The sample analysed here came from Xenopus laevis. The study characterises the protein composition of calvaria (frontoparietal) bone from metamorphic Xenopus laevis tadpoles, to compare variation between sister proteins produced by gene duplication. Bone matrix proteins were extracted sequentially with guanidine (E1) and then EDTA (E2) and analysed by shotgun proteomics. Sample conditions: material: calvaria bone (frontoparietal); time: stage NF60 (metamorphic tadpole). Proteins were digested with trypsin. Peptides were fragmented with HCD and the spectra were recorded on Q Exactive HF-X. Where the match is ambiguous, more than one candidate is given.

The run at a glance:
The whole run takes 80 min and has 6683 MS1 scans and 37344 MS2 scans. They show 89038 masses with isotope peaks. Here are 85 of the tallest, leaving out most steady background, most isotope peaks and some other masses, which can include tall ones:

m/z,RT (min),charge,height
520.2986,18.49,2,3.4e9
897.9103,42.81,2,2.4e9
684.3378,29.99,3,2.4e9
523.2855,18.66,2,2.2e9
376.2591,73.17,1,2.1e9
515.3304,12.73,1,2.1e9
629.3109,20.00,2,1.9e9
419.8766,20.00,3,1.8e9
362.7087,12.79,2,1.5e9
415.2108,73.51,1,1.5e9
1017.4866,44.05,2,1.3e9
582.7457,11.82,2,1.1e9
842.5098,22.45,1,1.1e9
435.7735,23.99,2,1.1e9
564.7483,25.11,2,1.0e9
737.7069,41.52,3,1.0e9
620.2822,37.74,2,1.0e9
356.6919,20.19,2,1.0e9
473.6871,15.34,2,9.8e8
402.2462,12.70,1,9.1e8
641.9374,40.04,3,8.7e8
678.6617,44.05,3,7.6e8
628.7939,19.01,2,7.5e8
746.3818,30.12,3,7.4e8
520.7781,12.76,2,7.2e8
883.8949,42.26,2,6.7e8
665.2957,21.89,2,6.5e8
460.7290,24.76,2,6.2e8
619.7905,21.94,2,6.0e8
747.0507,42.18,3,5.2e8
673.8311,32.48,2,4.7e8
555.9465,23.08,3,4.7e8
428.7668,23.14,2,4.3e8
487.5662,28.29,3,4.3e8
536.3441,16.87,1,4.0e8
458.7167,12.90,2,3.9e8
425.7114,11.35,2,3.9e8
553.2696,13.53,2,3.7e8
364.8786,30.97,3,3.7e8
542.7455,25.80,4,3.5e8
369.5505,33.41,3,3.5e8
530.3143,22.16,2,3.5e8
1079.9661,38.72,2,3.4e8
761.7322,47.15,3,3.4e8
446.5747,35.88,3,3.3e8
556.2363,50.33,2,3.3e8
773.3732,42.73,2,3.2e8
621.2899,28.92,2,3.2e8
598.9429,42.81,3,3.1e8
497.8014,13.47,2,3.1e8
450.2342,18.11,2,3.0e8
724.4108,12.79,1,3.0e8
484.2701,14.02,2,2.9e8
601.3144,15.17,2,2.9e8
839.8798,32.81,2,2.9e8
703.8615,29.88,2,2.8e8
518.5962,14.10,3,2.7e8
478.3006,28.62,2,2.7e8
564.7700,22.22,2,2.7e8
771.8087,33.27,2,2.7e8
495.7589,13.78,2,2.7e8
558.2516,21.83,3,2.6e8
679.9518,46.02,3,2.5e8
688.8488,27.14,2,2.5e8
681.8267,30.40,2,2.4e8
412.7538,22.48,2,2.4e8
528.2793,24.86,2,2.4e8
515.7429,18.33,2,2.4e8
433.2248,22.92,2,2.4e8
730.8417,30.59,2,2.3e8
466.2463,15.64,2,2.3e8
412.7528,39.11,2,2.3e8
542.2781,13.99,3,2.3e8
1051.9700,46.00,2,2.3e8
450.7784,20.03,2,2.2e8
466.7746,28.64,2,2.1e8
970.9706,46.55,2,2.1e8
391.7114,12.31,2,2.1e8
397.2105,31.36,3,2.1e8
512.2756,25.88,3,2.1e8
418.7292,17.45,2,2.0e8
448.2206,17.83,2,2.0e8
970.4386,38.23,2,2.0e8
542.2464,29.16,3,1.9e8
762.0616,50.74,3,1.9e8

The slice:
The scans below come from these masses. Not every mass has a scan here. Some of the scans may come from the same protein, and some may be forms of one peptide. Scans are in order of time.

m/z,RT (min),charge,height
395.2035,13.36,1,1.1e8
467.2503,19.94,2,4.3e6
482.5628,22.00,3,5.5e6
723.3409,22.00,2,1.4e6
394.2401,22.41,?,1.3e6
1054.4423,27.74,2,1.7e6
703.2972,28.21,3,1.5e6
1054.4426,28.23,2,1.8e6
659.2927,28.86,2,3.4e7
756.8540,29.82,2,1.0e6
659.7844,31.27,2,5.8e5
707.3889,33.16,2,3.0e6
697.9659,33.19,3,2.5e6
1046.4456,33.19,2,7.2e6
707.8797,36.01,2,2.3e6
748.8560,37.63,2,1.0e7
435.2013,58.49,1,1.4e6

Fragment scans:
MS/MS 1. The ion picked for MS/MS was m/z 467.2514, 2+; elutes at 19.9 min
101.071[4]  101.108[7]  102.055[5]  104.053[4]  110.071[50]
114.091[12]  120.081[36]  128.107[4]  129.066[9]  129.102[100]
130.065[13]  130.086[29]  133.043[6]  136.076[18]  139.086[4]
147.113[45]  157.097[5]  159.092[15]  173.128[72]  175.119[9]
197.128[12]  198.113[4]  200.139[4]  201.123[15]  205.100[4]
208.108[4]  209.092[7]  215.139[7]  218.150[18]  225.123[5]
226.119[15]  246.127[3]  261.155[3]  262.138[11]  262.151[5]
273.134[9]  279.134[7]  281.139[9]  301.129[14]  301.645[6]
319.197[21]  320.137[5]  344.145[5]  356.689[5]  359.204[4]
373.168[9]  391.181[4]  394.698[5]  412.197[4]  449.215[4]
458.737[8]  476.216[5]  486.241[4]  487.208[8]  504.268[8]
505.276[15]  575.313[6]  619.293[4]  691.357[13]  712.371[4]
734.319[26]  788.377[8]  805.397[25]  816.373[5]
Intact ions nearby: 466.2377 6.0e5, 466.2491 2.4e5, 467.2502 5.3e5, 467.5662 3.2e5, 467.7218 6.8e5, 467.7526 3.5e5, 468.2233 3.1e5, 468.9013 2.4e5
Peptide: KNWWTAK 99%
Peak labels: 129.102 [y1-H2O], 147.113 [y1], 130.086 [y1-NH3], 805.397 [y6], 319.197 [y3], 218.150 [y2], 226.119 [b2-NH3], 505.276 [y4], 201.123 [y2-NH3], 159.092 [imm W], 691.357 [y5], 458.737 [precursor-NH3^2], 487.208 [int NWW], 788.377 [y6-NH3], 101.108 [a1], 200.139 [y2-H2O], 412.197 [b3-NH3]

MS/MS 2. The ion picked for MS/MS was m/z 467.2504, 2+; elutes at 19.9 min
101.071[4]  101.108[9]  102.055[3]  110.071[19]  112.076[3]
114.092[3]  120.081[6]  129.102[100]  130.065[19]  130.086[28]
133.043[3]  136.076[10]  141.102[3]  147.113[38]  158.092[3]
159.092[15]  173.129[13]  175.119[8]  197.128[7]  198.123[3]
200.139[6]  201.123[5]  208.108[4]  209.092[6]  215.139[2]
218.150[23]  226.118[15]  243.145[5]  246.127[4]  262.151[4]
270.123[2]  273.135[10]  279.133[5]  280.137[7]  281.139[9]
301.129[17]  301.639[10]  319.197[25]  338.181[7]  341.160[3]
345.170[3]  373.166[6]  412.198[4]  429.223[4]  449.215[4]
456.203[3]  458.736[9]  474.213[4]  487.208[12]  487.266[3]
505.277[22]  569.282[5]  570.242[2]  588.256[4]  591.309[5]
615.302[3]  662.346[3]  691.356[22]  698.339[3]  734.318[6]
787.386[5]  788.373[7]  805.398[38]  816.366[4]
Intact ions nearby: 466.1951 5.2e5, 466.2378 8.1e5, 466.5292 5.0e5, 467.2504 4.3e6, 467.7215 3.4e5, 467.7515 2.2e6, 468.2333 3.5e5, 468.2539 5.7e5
The same precursor as scan 1 and at about the same time. Recurring here: that scan's y1, y2, y3, y4, y5 and y6.
Peptide: KNWWTAK 99%
Peak labels: 129.102 [y1-H2O], 147.113 [y1], 805.398 [y6], 130.086 [y1-NH3], 319.197 [y3], 218.150 [y2], 691.356 [y5], 505.277 [y4], 301.129 [int NW], 159.092 [imm W], 226.118 [b2-NH3], 487.208 [int NWW], 273.135 [int NW-CO], 458.736 [precursor-NH3^2], 101.108 [a1], 788.373 [y6-NH3], 373.166 [int WW], 200.139 [y2-H2O], 787.386 [b6], 243.145 [b2], 201.123 [y2-NH3], 429.223 [b3], 412.198 [b3-NH3], 474.213 [int WWT], 588.256 [int NWWT], 345.170 [int WW-CO], 615.302 [b4], 698.339 [b5-H2O], 487.266 [y4-H2O], 456.203 [int WWT-H2O]

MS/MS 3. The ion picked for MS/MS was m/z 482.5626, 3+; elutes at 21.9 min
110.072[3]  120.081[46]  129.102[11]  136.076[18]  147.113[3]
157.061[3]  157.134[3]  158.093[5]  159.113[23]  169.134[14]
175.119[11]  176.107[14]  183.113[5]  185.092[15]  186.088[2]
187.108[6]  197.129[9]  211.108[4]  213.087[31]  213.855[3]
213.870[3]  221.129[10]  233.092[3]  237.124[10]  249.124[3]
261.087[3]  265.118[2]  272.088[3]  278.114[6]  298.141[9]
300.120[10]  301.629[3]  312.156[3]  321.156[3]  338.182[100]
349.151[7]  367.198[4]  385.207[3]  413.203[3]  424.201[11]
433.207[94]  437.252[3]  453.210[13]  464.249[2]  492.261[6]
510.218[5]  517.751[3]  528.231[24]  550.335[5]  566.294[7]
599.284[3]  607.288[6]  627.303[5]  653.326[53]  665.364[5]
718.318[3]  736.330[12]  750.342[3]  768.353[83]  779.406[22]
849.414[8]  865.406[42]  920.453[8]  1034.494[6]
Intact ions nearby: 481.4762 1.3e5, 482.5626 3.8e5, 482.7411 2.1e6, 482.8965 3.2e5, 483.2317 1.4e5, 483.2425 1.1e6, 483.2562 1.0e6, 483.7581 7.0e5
Peptide: FTYNALEDGC(cam)KK 99%
Peak labels: 120.081 [imm F], 136.076 [imm Y], 736.330 [y6], 129.102 [y1-H2O], 221.129 [a2], 849.414 [y7], 920.453 [y8], 607.288 [y5], 492.261 [y4], 1034.494 [y9], 718.318 [y6-H2O], 147.113 [y1], 517.751 [y9^2], 249.124 [b2], 599.284 [y10^2]
Probable second peptide in the scan: VPDSIDYR (2+), giving 175.119 [y1], 197.129 [b2], 312.156 [b3], 338.182 [y2], 453.210 [y3], 566.294 [y4], 627.303 [b6], 653.326 [y5], 768.353 [y6], 865.406 [y7]

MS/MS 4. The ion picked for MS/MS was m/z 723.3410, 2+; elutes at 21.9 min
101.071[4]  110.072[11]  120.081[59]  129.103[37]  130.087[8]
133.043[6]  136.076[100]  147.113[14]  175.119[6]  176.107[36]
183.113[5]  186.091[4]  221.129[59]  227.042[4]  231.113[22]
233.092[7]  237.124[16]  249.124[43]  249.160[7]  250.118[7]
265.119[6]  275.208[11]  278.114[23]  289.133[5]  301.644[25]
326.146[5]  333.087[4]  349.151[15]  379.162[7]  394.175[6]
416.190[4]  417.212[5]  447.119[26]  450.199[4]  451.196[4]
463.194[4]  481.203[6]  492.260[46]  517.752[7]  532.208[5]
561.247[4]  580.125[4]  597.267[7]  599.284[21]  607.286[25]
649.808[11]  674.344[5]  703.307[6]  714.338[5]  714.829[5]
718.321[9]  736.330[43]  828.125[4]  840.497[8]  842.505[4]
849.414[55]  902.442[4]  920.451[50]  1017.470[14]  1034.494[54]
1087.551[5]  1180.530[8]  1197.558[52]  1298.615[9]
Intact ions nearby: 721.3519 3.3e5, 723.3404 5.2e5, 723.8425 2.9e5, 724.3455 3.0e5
Same neutral mass as scan 3, in a different charge state and at about the same time. The peaks in common include scan 3's y4, y5, y6, y7, y8, y9, y9^2 and y10^2.
Peptide: FTYNALEDGC(cam)KK 99%
Peak labels: 136.076 [imm Y], 120.081 [imm F], 221.129 [a2], 849.414 [y7], 1034.494 [y9], 1197.558 [y10], 920.451 [y8], 492.260 [y4], 249.124 [b2], 736.330 [y6], 129.103 [y1-H2O], 607.286 [y5], 278.114 [int YN], 231.113 [b2-H2O], 599.284 [y10^2], 237.124 [int TY-CO], 349.151 [int YNA], 1017.470 [y9-NH3], 147.113 [y1], 275.208 [y2], 649.808 [y11^2], 718.321 [y6-H2O], 1298.615 [y11], 1180.530 [y10-NH3], 130.087 [y1-NH3], 517.752 [y9^2], 597.267 [b5], 250.118 [int YN-CO], 379.162 [int TYN], 265.119 [int TY], 394.175 [b3-H2O], 133.043 [imm C(cam)], 289.133 [int C(cam)K], 714.338 [precursor-H2O^2], 714.829 [precursor-NH3^2], 450.199 [int TYNA], 902.442 [y8-H2O], 333.087 [int DGC(cam)]

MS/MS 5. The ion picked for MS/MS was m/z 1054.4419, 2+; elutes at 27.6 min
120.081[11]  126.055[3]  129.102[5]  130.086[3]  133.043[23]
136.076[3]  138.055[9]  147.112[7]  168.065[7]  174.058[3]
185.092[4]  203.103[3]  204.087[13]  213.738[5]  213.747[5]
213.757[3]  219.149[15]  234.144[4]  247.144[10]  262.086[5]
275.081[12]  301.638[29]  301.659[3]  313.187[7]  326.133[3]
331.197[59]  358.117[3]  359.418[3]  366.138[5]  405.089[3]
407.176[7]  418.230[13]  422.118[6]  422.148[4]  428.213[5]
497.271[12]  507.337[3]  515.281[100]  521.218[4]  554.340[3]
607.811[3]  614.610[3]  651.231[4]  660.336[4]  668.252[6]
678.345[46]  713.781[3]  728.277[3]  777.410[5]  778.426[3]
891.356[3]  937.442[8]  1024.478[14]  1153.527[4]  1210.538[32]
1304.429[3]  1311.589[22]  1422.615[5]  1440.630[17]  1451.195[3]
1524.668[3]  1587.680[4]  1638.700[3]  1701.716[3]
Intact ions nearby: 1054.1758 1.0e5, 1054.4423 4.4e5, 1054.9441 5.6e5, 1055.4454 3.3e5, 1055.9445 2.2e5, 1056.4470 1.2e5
Peptide: VFC(cam)NM(ox)ETGESC(cam)VYPSPSK 99%
Peak labels: 515.281 [y5], 331.197 [y3], 678.345 [y6], 1210.538 [y11], 133.043 [imm C(cam)], 1311.589 [y12], 1440.630 [y13], 219.149 [a2], 1024.478 [y9], 418.230 [y4], 275.081 [int C(cam)N], 497.271 [y5-H2O], 120.081 [imm F], 247.144 [b2], 937.442 [y8], 407.176 [b3], 313.187 [y3-H2O], 147.112 [y1], 668.252 [b5], 422.118 [int C(cam)NM(ox)], 262.086 [int NM(ox)], 1422.615 [y13-H2O], 129.102 [y1-H2O], 777.410 [y7], 1153.527 [y10], 1587.680 [y14], 651.231 [b5-NH3], 521.218 [b4], 185.092 [int PS], 234.144 [y2], 422.148 [int FC(cam)N], 660.336 [y6-H2O], 1701.716 [y15], 130.086 [y1-NH3], 136.076 [imm Y]

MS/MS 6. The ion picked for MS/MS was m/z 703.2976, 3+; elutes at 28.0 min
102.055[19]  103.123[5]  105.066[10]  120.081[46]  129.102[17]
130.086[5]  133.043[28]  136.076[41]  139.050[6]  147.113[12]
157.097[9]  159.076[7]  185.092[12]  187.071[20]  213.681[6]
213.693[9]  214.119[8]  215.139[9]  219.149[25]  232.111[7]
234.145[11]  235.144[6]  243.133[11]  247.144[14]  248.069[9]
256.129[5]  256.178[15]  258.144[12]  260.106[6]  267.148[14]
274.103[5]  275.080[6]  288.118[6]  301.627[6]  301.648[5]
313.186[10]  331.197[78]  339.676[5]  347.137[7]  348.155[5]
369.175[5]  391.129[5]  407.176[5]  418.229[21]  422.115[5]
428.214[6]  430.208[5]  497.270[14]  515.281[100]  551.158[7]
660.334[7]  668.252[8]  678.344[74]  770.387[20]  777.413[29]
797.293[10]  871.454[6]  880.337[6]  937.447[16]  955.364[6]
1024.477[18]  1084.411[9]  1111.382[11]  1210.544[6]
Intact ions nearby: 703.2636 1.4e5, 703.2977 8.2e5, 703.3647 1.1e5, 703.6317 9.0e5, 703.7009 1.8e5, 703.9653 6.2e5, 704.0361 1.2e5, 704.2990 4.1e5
Same neutral mass as scan 5, in a different charge state and at about the same time. Shared peaks include that scan's y3, y4, y5, y6, y7, y8, y9 and y11.
Peptide: VFC(cam)NM(ox)ETGESC(cam)VYPSPSK 99%
Peak labels: 515.281 [y5], 331.197 [y3], 678.344 [y6], 120.081 [imm F], 136.076 [imm Y], 777.413 [y7], 133.043 [imm C(cam)], 219.149 [a2], 418.229 [y4], 187.071 [int GE], 102.055 [imm E], 1024.477 [y9], 129.102 [y1-H2O], 937.447 [y8], 247.144 [b2], 497.270 [y5-H2O], 147.113 [y1], 185.092 [int PS], 258.144 [y5^2], 234.145 [y2], 797.293 [b6], 313.186 [y3-H2O], 248.069 [int SC(cam)], 1084.411 [b9], 157.097 [y3-H2O^2], 668.252 [b5], 159.076 [int TG], 660.334 [y6-H2O], 232.111 [int C(cam)V-CO], 347.137 [int SC(cam)V], 551.158 [int C(cam)NM(ox)E], 955.364 [b8], 288.118 [int ETG], 1210.544 [y11], 275.080 [int C(cam)N], 260.106 [int C(cam)V], 880.337 [b7-H2O], 422.115 [int C(cam)NM(ox)], 391.129 [int NM(ox)E], 339.676 [y6^2], 407.176 [b3], 274.103 [int GES], 130.086 [y1-NH3], 369.175 [int PSPS], 348.155 [int YPS]

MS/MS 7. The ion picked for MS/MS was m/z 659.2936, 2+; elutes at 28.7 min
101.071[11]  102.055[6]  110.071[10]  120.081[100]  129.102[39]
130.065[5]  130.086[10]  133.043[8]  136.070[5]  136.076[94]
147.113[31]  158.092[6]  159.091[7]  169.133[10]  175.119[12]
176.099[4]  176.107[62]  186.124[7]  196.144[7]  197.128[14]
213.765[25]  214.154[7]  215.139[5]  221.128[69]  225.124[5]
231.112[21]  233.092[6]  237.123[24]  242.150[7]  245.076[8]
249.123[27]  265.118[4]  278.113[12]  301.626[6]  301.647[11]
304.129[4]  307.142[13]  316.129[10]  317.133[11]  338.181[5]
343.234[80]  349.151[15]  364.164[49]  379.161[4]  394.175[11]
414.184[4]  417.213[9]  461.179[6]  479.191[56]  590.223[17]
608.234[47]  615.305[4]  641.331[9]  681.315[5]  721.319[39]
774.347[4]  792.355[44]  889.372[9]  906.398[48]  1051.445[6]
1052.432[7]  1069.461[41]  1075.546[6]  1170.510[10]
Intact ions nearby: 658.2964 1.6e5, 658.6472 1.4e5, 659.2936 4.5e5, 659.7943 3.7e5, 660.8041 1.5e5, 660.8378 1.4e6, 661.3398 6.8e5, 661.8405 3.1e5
Against scan 3, the neutral mass is about 128.09 Da lighter. The peaks in common include scan 3's b2 and y1. Moved by the same mass: that scan's y4 to 364.164 (y3 here), y5 to 479.191 (y4 here), y6 to 608.234 (y5 here), y7 to 721.319 (y6 here), y8 to 792.355 (y7 here).
Peptide: FTYNALEDGC(cam)K 99%
Peak labels: 120.081 [imm F], 136.076 [imm Y], 221.128 [a2], 479.191 [y4], 364.164 [y3], 906.398 [y8], 608.234 [y5], 792.355 [y7], 1069.461 [y9], 721.319 [y6], 129.102 [y1-H2O], 147.113 [y1], 249.123 [b2], 237.123 [int TY-CO], 231.112 [b2-H2O], 590.223 [y5-H2O], 349.151 [int YNA], 307.142 [y2], 278.113 [int YN], 394.175 [b3-H2O], 1170.510 [y10], 130.086 [y1-NH3], 889.372 [y8-NH3], 133.043 [imm C(cam)], 245.076 [int ED], 1052.432 [y9-NH3], 461.179 [y4-H2O], 102.055 [imm E], 1051.445 [y9-H2O], 379.161 [int TYN], 265.118 [int TY], 774.347 [y7-H2O]

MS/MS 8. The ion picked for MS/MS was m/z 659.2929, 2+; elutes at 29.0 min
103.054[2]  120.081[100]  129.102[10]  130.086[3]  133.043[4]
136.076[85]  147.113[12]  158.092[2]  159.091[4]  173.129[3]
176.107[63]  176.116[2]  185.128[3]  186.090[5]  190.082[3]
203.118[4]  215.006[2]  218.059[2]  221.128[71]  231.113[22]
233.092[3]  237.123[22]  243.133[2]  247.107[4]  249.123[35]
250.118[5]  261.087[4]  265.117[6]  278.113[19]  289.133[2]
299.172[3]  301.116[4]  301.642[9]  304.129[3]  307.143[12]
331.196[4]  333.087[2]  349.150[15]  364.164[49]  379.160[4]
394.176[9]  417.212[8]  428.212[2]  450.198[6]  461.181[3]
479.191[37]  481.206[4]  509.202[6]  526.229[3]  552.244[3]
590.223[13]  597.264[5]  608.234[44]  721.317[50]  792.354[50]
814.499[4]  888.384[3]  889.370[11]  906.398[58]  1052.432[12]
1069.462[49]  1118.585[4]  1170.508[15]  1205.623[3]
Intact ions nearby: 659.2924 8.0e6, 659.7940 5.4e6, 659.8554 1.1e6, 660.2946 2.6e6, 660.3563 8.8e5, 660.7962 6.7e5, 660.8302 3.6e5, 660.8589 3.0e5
Same precursor as scan 7 and at about the same time. Shared peaks include that scan's y3, y4, y5, y6, y7, y8, y9 and y10.
Peptide: FTYNALEDGC(cam)K 99%
Peak labels: 120.081 [imm F], 136.076 [imm Y], 221.128 [a2], 906.398 [y8], 721.317 [y6], 792.354 [y7], 364.164 [y3], 1069.462 [y9], 608.234 [y5], 479.191 [y4], 249.123 [b2], 237.123 [int TY-CO], 231.113 [b2-H2O], 278.113 [int YN], 349.150 [int YNA], 1170.508 [y10], 590.223 [y5-H2O], 307.143 [y2], 1052.432 [y9-NH3], 147.113 [y1], 889.370 [y8-NH3], 129.102 [y1-H2O], 394.176 [b3-H2O], 265.117 [int TY], 509.202 [b4-NH3], 450.198 [int TYNA], 250.118 [int YN-CO], 597.264 [b5], 247.107 [int TY-H2O], 133.043 [imm C(cam)], 379.160 [int TYN], 299.172 [int NAL], 526.229 [b4], 130.086 [y1-NH3], 888.384 [y8-H2O], 185.128 [int AL], 461.181 [y4-H2O], 289.133 [y2-H2O], 428.212 [int NALE], 218.059 [int GC(cam)], 333.087 [int DGC(cam)], 243.133 [int LE]
Probable second peptide in the scan: LSSGC(cam)SGILISPK (2+), giving 331.196 [y3], 814.499 [y8], 1118.585 [y11], 1205.623 [y12]

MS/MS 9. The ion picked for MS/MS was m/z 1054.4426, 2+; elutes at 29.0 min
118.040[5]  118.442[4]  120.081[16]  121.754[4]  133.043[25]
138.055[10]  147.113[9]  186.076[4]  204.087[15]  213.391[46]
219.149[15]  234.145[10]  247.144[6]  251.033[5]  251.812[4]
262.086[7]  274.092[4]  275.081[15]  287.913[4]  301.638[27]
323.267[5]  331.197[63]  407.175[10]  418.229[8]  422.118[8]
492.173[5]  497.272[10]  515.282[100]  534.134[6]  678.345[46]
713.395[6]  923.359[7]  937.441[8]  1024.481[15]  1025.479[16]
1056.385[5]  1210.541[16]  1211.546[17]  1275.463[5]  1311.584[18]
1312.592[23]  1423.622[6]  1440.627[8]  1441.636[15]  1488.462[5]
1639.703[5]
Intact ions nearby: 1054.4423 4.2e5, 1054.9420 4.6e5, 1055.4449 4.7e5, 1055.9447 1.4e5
The same neutral mass as scan 6, at another charge. Shared peaks include scan 6's y2, y3, y4, y5, y6, y8, y9 and y11.
Peptide: VFC(cam)NM(ox)ETGESC(cam)VYPSPSK 99%
Peak labels: 515.282 [y5], 331.197 [y3], 678.345 [y6], 133.043 [imm C(cam)], 1312.592 [y12 13C], 1311.584 [y12], 1211.546 [y11 13C], 1025.479 [y9 13C], 120.081 [imm F], 1210.541 [y11], 219.149 [a2], 1024.481 [y9], 275.081 [int C(cam)N], 497.272 [y5-H2O], 407.175 [b3], 234.145 [y2], 147.113 [y1], 418.229 [y4], 1440.627 [y13], 937.441 [y8], 422.118 [int C(cam)NM(ox)], 262.086 [int NM(ox)], 247.144 [b2], 492.173 [int NM(ox)ET]

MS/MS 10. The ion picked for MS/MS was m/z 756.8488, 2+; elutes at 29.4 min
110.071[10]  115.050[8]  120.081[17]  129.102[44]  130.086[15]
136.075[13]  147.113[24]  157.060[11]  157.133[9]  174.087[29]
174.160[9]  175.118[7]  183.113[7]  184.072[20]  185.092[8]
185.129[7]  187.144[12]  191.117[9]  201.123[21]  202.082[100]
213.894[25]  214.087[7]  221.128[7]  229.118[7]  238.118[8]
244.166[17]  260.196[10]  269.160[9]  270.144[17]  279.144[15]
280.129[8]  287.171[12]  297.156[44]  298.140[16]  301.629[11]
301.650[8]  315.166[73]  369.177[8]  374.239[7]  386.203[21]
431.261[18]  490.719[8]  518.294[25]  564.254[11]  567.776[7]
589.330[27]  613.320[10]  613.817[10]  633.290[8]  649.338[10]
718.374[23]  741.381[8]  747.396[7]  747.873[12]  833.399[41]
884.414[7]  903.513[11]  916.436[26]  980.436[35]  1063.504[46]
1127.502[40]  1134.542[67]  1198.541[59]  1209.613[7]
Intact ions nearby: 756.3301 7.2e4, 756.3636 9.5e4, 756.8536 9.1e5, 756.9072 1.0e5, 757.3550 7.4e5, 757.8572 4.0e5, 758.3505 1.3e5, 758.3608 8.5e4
Peptide: NSIAFM(ox)DEASGNLK 90%
Peak labels: 202.082 [b2], 315.166 [b3], 1134.542 [y11-CH4SO], 1198.541 [y11], 1063.504 [y10-CH4SO], 129.102 [y1-H2O], 297.156 [b3-H2O], 833.399 [y8], 1127.502 [y10], 980.436 [y9], 174.087 [a2], 589.330 [y6], 916.436 [y9-CH4SO], 518.294 [y5], 147.113 [y1], 718.374 [y7], 201.123 [int SI], 386.203 [b4], 184.072 [b2-H2O], 431.261 [y4], 120.081 [imm F], 298.140 [b3-NH3], 130.086 [y1-NH3], 287.171 [a3], 564.254 [y10^2], 260.196 [y2], 157.133 [int IA-CO], 490.719 [y9^2], 369.177 [b4-NH3], 183.113 [int SI-H2O], 374.239 [y3], 185.129 [int IA]

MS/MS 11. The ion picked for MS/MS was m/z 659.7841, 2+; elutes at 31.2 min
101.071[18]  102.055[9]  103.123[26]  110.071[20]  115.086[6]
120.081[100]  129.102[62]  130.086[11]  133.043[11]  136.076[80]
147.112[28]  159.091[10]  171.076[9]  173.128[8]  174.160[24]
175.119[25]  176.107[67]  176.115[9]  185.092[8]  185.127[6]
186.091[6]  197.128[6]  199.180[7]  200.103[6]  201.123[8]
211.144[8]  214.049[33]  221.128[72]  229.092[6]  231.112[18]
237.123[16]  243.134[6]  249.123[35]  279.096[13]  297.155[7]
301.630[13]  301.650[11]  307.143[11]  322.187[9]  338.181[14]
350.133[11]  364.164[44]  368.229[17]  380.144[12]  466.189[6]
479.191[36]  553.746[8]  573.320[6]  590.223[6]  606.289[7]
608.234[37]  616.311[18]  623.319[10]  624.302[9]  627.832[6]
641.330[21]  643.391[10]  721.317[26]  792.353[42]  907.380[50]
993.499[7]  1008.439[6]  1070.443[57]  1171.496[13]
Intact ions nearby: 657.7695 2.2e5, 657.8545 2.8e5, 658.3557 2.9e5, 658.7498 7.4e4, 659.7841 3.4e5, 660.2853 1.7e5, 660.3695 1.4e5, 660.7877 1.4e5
Relative to scan 7, this peptide measures about 0.98 Da heavier. The peaks in common include scan 7's b2, y1, y2, y3, y4, y5, y6 and y7. Shifted by that mass: scan 7's y8 to 907.380, y9 to 1070.443, y10 to 1171.496.
Peptide: FTYN(deam)ALEDGC(cam)K 99%
Peak labels: 120.081 [imm F], 136.076 [imm Y], 221.128 [a2], 129.102 [y1-H2O], 1070.443 [y9], 907.380 [y8], 364.164 [y3], 792.353 [y7], 608.234 [y5], 479.191 [y4], 249.123 [b2], 147.112 [y1], 721.317 [y6], 231.112 [b2-H2O], 1171.496 [y10], 279.096 [int YN(deam)], 380.144 [int TYN(deam)], 133.043 [imm C(cam)], 350.133 [int YN(deam)A], 130.086 [y1-NH3], 307.143 [y2], 102.055 [imm E], 590.223 [y5-H2O], 243.134 [int LE], 185.127 [int AL]

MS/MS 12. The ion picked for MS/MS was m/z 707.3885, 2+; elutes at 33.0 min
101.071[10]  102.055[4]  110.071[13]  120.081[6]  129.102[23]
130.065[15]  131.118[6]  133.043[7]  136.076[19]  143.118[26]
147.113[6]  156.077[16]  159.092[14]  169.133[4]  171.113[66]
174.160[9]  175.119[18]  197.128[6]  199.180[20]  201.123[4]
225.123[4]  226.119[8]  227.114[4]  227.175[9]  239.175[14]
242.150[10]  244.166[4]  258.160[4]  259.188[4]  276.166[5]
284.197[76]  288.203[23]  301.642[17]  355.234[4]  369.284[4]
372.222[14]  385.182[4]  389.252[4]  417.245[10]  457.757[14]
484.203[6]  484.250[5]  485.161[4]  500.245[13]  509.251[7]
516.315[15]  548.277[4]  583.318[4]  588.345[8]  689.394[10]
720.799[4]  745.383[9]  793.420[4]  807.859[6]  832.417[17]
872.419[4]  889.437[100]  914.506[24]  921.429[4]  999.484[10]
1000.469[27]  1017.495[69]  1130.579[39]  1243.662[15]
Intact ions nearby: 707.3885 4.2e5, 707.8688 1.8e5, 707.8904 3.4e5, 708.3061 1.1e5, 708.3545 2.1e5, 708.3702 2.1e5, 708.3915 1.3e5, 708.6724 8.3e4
Peptide: AVLLQGSNDVEIR 99%
Peak labels: 889.437 [y8], 284.197 [b3], 1017.495 [y9], 171.113 [b2], 1130.579 [y10], 1000.469 [y9-NH3], 143.118 [a2], 288.203 [y2], 199.180 [int LL-CO], 175.119 [y1], 832.417 [y7], 516.315 [y4], 1243.662 [y11], 500.245 [y9-H2O^2], 417.245 [y3], 101.071 [imm Q], 999.484 [y9-H2O], 242.150 [int LQ], 745.383 [y6], 227.175 [int LL], 509.251 [y9^2], 355.234 [int LLQ], 872.419 [y8-NH3], 102.055 [imm E]

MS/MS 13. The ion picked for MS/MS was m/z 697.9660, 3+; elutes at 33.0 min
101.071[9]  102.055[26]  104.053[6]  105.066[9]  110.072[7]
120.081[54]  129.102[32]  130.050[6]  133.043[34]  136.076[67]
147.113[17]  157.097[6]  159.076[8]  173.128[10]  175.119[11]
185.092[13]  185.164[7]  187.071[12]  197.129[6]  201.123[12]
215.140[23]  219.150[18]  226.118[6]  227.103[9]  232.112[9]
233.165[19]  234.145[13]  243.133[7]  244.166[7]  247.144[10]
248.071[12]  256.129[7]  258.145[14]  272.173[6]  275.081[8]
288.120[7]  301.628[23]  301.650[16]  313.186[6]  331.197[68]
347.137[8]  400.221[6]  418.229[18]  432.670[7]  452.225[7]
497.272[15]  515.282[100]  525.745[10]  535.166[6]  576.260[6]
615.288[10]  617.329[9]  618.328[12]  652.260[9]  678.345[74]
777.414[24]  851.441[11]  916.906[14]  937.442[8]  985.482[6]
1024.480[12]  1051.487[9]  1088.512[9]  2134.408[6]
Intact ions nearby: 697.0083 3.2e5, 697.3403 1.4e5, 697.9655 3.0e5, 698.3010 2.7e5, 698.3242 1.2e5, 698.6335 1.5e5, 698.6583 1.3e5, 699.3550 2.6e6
Relative to scan 5, this peptide measures about 15.99 Da lighter. Shared peaks include scan 5's y2, y3, y4, y5, y6, y7, y8 and y9. Shifted by that mass: that scan's b5 to 652.260.
Peptide: VFC(cam)NMETGESC(cam)VYPSPSK 99%
Peak labels: 515.282 [y5], 678.345 [y6], 331.197 [y3], 136.076 [imm Y], 120.081 [imm F], 133.043 [imm C(cam)], 129.102 [y1-H2O], 102.055 [imm E], 777.414 [y7], 219.150 [a2], 418.229 [y4], 147.113 [y1], 497.272 [y5-H2O], 258.145 [y5^2], 234.145 [y2], 185.092 [int PS], 1024.480 [y9], 248.071 [int SC(cam)], 187.071 [int GE], 247.144 [b2], 652.260 [b5], 347.137 [int SC(cam)V], 275.081 [int C(cam)N], 937.442 [y8], 159.076 [int TG], 288.120 [int ETG], 104.053 [imm M], 313.186 [y3-H2O], 157.097 [y3-H2O^2], 400.221 [y4-H2O], 535.166 [int C(cam)NME]

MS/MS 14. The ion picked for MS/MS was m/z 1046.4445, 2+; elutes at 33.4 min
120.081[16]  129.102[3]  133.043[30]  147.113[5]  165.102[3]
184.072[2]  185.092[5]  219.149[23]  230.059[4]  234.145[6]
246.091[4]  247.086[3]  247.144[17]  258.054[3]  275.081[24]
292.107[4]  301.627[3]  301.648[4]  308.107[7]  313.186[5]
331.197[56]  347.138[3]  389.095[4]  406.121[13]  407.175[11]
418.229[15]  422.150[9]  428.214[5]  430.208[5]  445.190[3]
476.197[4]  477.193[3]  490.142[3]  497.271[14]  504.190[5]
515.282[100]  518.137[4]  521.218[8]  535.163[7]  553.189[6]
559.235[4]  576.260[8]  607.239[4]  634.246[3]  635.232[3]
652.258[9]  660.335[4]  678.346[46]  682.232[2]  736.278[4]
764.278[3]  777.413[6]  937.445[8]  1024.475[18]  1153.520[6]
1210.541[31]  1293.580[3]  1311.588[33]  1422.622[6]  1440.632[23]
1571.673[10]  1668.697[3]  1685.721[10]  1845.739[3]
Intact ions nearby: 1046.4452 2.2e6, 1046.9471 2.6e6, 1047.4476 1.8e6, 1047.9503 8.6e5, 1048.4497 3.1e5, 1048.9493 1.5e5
Same neutral mass as scan 13, in a different charge state and at about the same time. Shared peaks include scan 13's y2, y3, y4, y5, y6, y7, y8 and y9.
Peptide: VFC(cam)NMETGESC(cam)VYPSPSK 99%
Peak labels: 515.282 [y5], 331.197 [y3], 678.346 [y6], 1311.588 [y12], 1210.541 [y11], 133.043 [imm C(cam)], 275.081 [int C(cam)N], 219.149 [a2], 1440.632 [y13], 1024.475 [y9], 247.144 [b2], 120.081 [imm F], 418.229 [y4], 497.271 [y5-H2O], 406.121 [int C(cam)NM], 407.175 [b3], 1571.673 [y14], 1685.721 [y15], 422.150 [int FC(cam)N], 652.258 [b5], 937.445 [y8], 521.218 [b4], 535.163 [int C(cam)NME], 308.107 [int FC(cam)], 777.413 [y7], 1153.520 [y10], 553.189 [int FC(cam)NM], 234.145 [y2], 1422.622 [y13-H2O], 313.186 [y3-H2O], 147.113 [y1], 504.190 [b4-NH3], 185.092 [int PS], 246.091 [int NM], 660.335 [y6-H2O], 1668.697 [y15-NH3], 635.232 [b5-NH3], 1845.739 [y16], 634.246 [b5-H2O], 129.102 [y1-H2O], 764.278 [b6-NH3], 247.086 [int C(cam)N-CO], 1293.580 [y12-H2O], 347.138 [int SC(cam)V]

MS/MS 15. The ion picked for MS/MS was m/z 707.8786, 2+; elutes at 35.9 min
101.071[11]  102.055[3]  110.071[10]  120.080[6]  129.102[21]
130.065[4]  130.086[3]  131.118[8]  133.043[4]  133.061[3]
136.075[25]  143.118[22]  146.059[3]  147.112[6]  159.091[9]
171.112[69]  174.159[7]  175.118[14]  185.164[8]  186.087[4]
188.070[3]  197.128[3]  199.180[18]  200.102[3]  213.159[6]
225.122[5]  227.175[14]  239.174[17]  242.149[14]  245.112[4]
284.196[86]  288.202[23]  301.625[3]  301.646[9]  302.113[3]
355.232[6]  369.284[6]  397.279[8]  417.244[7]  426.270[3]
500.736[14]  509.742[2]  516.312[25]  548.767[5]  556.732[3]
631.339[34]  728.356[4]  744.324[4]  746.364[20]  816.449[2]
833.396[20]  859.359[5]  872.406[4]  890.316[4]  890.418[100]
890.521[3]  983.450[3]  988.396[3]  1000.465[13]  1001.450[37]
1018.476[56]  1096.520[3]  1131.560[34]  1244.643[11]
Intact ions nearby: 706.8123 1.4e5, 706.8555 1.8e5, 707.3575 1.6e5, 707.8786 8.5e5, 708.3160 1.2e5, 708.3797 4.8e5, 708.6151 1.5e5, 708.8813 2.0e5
Compared with scan 12, this peptide measures about 0.98 Da heavier. The peaks in common include that scan's b2, b3, y1, y2, y3 and y4. Shifted by that mass, divided by the ion's charge: scan 12's y6 to 746.364, y7 to 833.396, y8 to 890.418, y9 to 1018.476, y9^2 to 509.742.
Peptide: AVLLQGSN(deam)DVEIR 99%
Peak labels: 890.418 [y8], 284.196 [b3], 171.112 [b2], 1018.476 [y9], 1001.450 [y9-NH3], 1131.560 [y10], 631.339 [y5], 516.312 [y4], 288.202 [y2], 143.118 [a2], 746.364 [y6], 833.396 [y7], 199.180 [int LL-CO], 175.118 [y1], 500.736 [y9-H2O^2], 242.149 [int LQ], 227.175 [int LL], 1000.465 [y9-H2O], 101.071 [imm Q], 1244.643 [y11], 397.279 [b4], 185.164 [int VL-CO], 417.244 [y3], 369.284 [a4], 213.159 [int VL], 355.232 [int LLQ], 872.406 [y8-H2O], 728.356 [y6-H2O], 186.087 [int QG], 102.055 [imm E], 509.742 [y9^2]

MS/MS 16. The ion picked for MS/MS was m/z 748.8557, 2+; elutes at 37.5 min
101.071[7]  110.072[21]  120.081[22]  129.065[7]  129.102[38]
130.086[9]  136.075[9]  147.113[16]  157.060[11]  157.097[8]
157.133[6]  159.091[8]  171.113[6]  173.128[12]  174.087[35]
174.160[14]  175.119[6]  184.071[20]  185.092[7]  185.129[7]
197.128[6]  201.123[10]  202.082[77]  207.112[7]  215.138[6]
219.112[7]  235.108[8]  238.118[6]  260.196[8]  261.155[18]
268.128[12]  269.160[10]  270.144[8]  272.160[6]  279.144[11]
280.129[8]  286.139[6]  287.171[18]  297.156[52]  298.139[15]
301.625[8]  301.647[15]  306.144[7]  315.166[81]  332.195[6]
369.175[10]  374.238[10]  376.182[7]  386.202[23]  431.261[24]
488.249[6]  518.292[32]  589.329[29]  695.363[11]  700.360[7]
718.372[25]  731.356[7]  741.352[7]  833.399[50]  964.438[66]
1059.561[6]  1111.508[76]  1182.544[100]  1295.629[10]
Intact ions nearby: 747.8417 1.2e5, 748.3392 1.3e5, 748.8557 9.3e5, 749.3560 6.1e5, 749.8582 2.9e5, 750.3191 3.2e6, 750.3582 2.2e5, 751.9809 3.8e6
Against scan 10, the neutral mass is about 15.99 Da lighter. Recurring here: that scan's y1, y2, y3, y4, y5, y6, y7 and y8. Shifted by that mass: that scan's y9 to 964.438, y10 to 1111.508, y11 to 1182.544.
Peptide: NSIAFMDEASGNLK 99%
Peak labels: 1182.544 [y11], 315.166 [b3], 202.082 [b2], 1111.508 [y10], 964.438 [y9], 297.156 [b3-H2O], 833.399 [y8], 129.102 [y1-H2O], 174.087 [a2], 518.292 [y5], 589.329 [y6], 718.372 [y7], 431.261 [y4], 386.202 [b4], 120.081 [imm F], 184.071 [b2-H2O], 287.171 [a3], 147.113 [y1], 298.139 [b3-NH3], 173.128 [int SI-CO], 374.238 [y3], 369.175 [b4-NH3], 1295.629 [y12], 201.123 [int SI], 130.086 [y1-NH3], 260.196 [y2], 700.360 [y7-H2O], 185.129 [int IA], 219.112 [int AF], 272.160 [int SIA], 157.133 [int IA-CO], 332.195 [int IAF]

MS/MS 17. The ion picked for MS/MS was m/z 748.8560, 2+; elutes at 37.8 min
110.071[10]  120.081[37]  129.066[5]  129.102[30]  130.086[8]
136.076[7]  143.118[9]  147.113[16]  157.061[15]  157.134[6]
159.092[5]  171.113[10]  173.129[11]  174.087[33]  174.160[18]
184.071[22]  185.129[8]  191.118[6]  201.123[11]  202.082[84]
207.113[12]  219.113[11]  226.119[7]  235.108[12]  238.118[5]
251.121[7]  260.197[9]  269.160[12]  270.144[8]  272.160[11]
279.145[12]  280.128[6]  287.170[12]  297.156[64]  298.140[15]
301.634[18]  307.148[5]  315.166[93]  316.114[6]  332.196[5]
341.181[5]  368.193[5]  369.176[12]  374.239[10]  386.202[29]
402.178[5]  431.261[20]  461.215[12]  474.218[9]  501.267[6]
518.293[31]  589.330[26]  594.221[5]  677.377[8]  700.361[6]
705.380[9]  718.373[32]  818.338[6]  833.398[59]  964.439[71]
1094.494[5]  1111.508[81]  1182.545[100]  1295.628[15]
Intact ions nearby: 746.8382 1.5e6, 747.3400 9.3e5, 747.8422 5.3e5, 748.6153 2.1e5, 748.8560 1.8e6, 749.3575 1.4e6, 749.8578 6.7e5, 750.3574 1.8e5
Same precursor as scan 16 and at about the same time. Recurring here: scan 16's y5, y6, y7, y8, y9, y10, y11 and y12.
Peptide: NSIAFMDEASGNLK 99%
Peak labels: 1182.545 [y11], 315.166 [b3], 202.082 [b2], 1111.508 [y10], 964.439 [y9], 297.156 [b3-H2O], 833.398 [y8], 120.081 [imm F], 174.087 [a2], 718.373 [y7], 518.293 [y5], 129.102 [y1-H2O], 386.202 [b4], 589.330 [y6], 184.071 [b2-H2O], 431.261 [y4], 147.113 [y1], 298.140 [b3-NH3], 1295.628 [y12], 369.176 [b4-NH3], 287.170 [a3], 201.123 [int SI], 219.113 [int AF], 173.129 [int SI-CO], 272.160 [int SIA], 374.239 [y3], 260.197 [y2], 130.086 [y1-NH3], 185.129 [int IA], 700.361 [y7-H2O], 157.134 [int IA-CO], 501.267 [y5-NH3], 316.114 [int DEA], 191.118 [int AF-CO], 368.193 [b4-H2O], 332.196 [int IAF]

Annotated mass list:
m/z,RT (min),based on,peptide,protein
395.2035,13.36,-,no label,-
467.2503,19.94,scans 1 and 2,KNWWTAK,col2a1b
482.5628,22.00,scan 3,FTYNALEDGC(cam)KK,col2a1b
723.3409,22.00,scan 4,FTYNALEDGC(cam)KK,col2a1b
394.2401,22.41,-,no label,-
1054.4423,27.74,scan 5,VFC(cam)NM(ox)ETGESC(cam)VYPSPSK,col2a1b
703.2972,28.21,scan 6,VFC(cam)NM(ox)ETGESC(cam)VYPSPSK,col2a1b
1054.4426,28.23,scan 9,VFC(cam)NM(ox)ETGESC(cam)VYPSPSK,col2a1b
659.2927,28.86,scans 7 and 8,FTYNALEDGC(cam)K,col2a1b
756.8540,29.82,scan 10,NSIAFM(ox)DEASGNLK,col2a1b
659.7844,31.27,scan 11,FTYN(deam)ALEDGC(cam)K,col2a1b
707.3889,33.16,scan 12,AVLLQGSNDVEIR,col2a1b
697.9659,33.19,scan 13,VFC(cam)NMETGESC(cam)VYPSPSK,col2a1b
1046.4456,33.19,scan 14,VFC(cam)NMETGESC(cam)VYPSPSK,col2a1b
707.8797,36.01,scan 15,AVLLQGSN(deam)DVEIR,col2a1b
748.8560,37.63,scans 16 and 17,NSIAFMDEASGNLK,col2a1b
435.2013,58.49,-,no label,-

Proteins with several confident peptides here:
- Scans 1, 2, 3, 4, 5, 6, 7, 8, 9, 10, 11, 12, 13, 14, 15, 16 and 17: 6 peptides of Collagen alpha-1(II) chain (col2a1b, Q7ZTM4). These scans cover residues 1317-1334, 1338-1344, 1399-1412, 1414-1426 and 1433-1444 of its 1491 residues.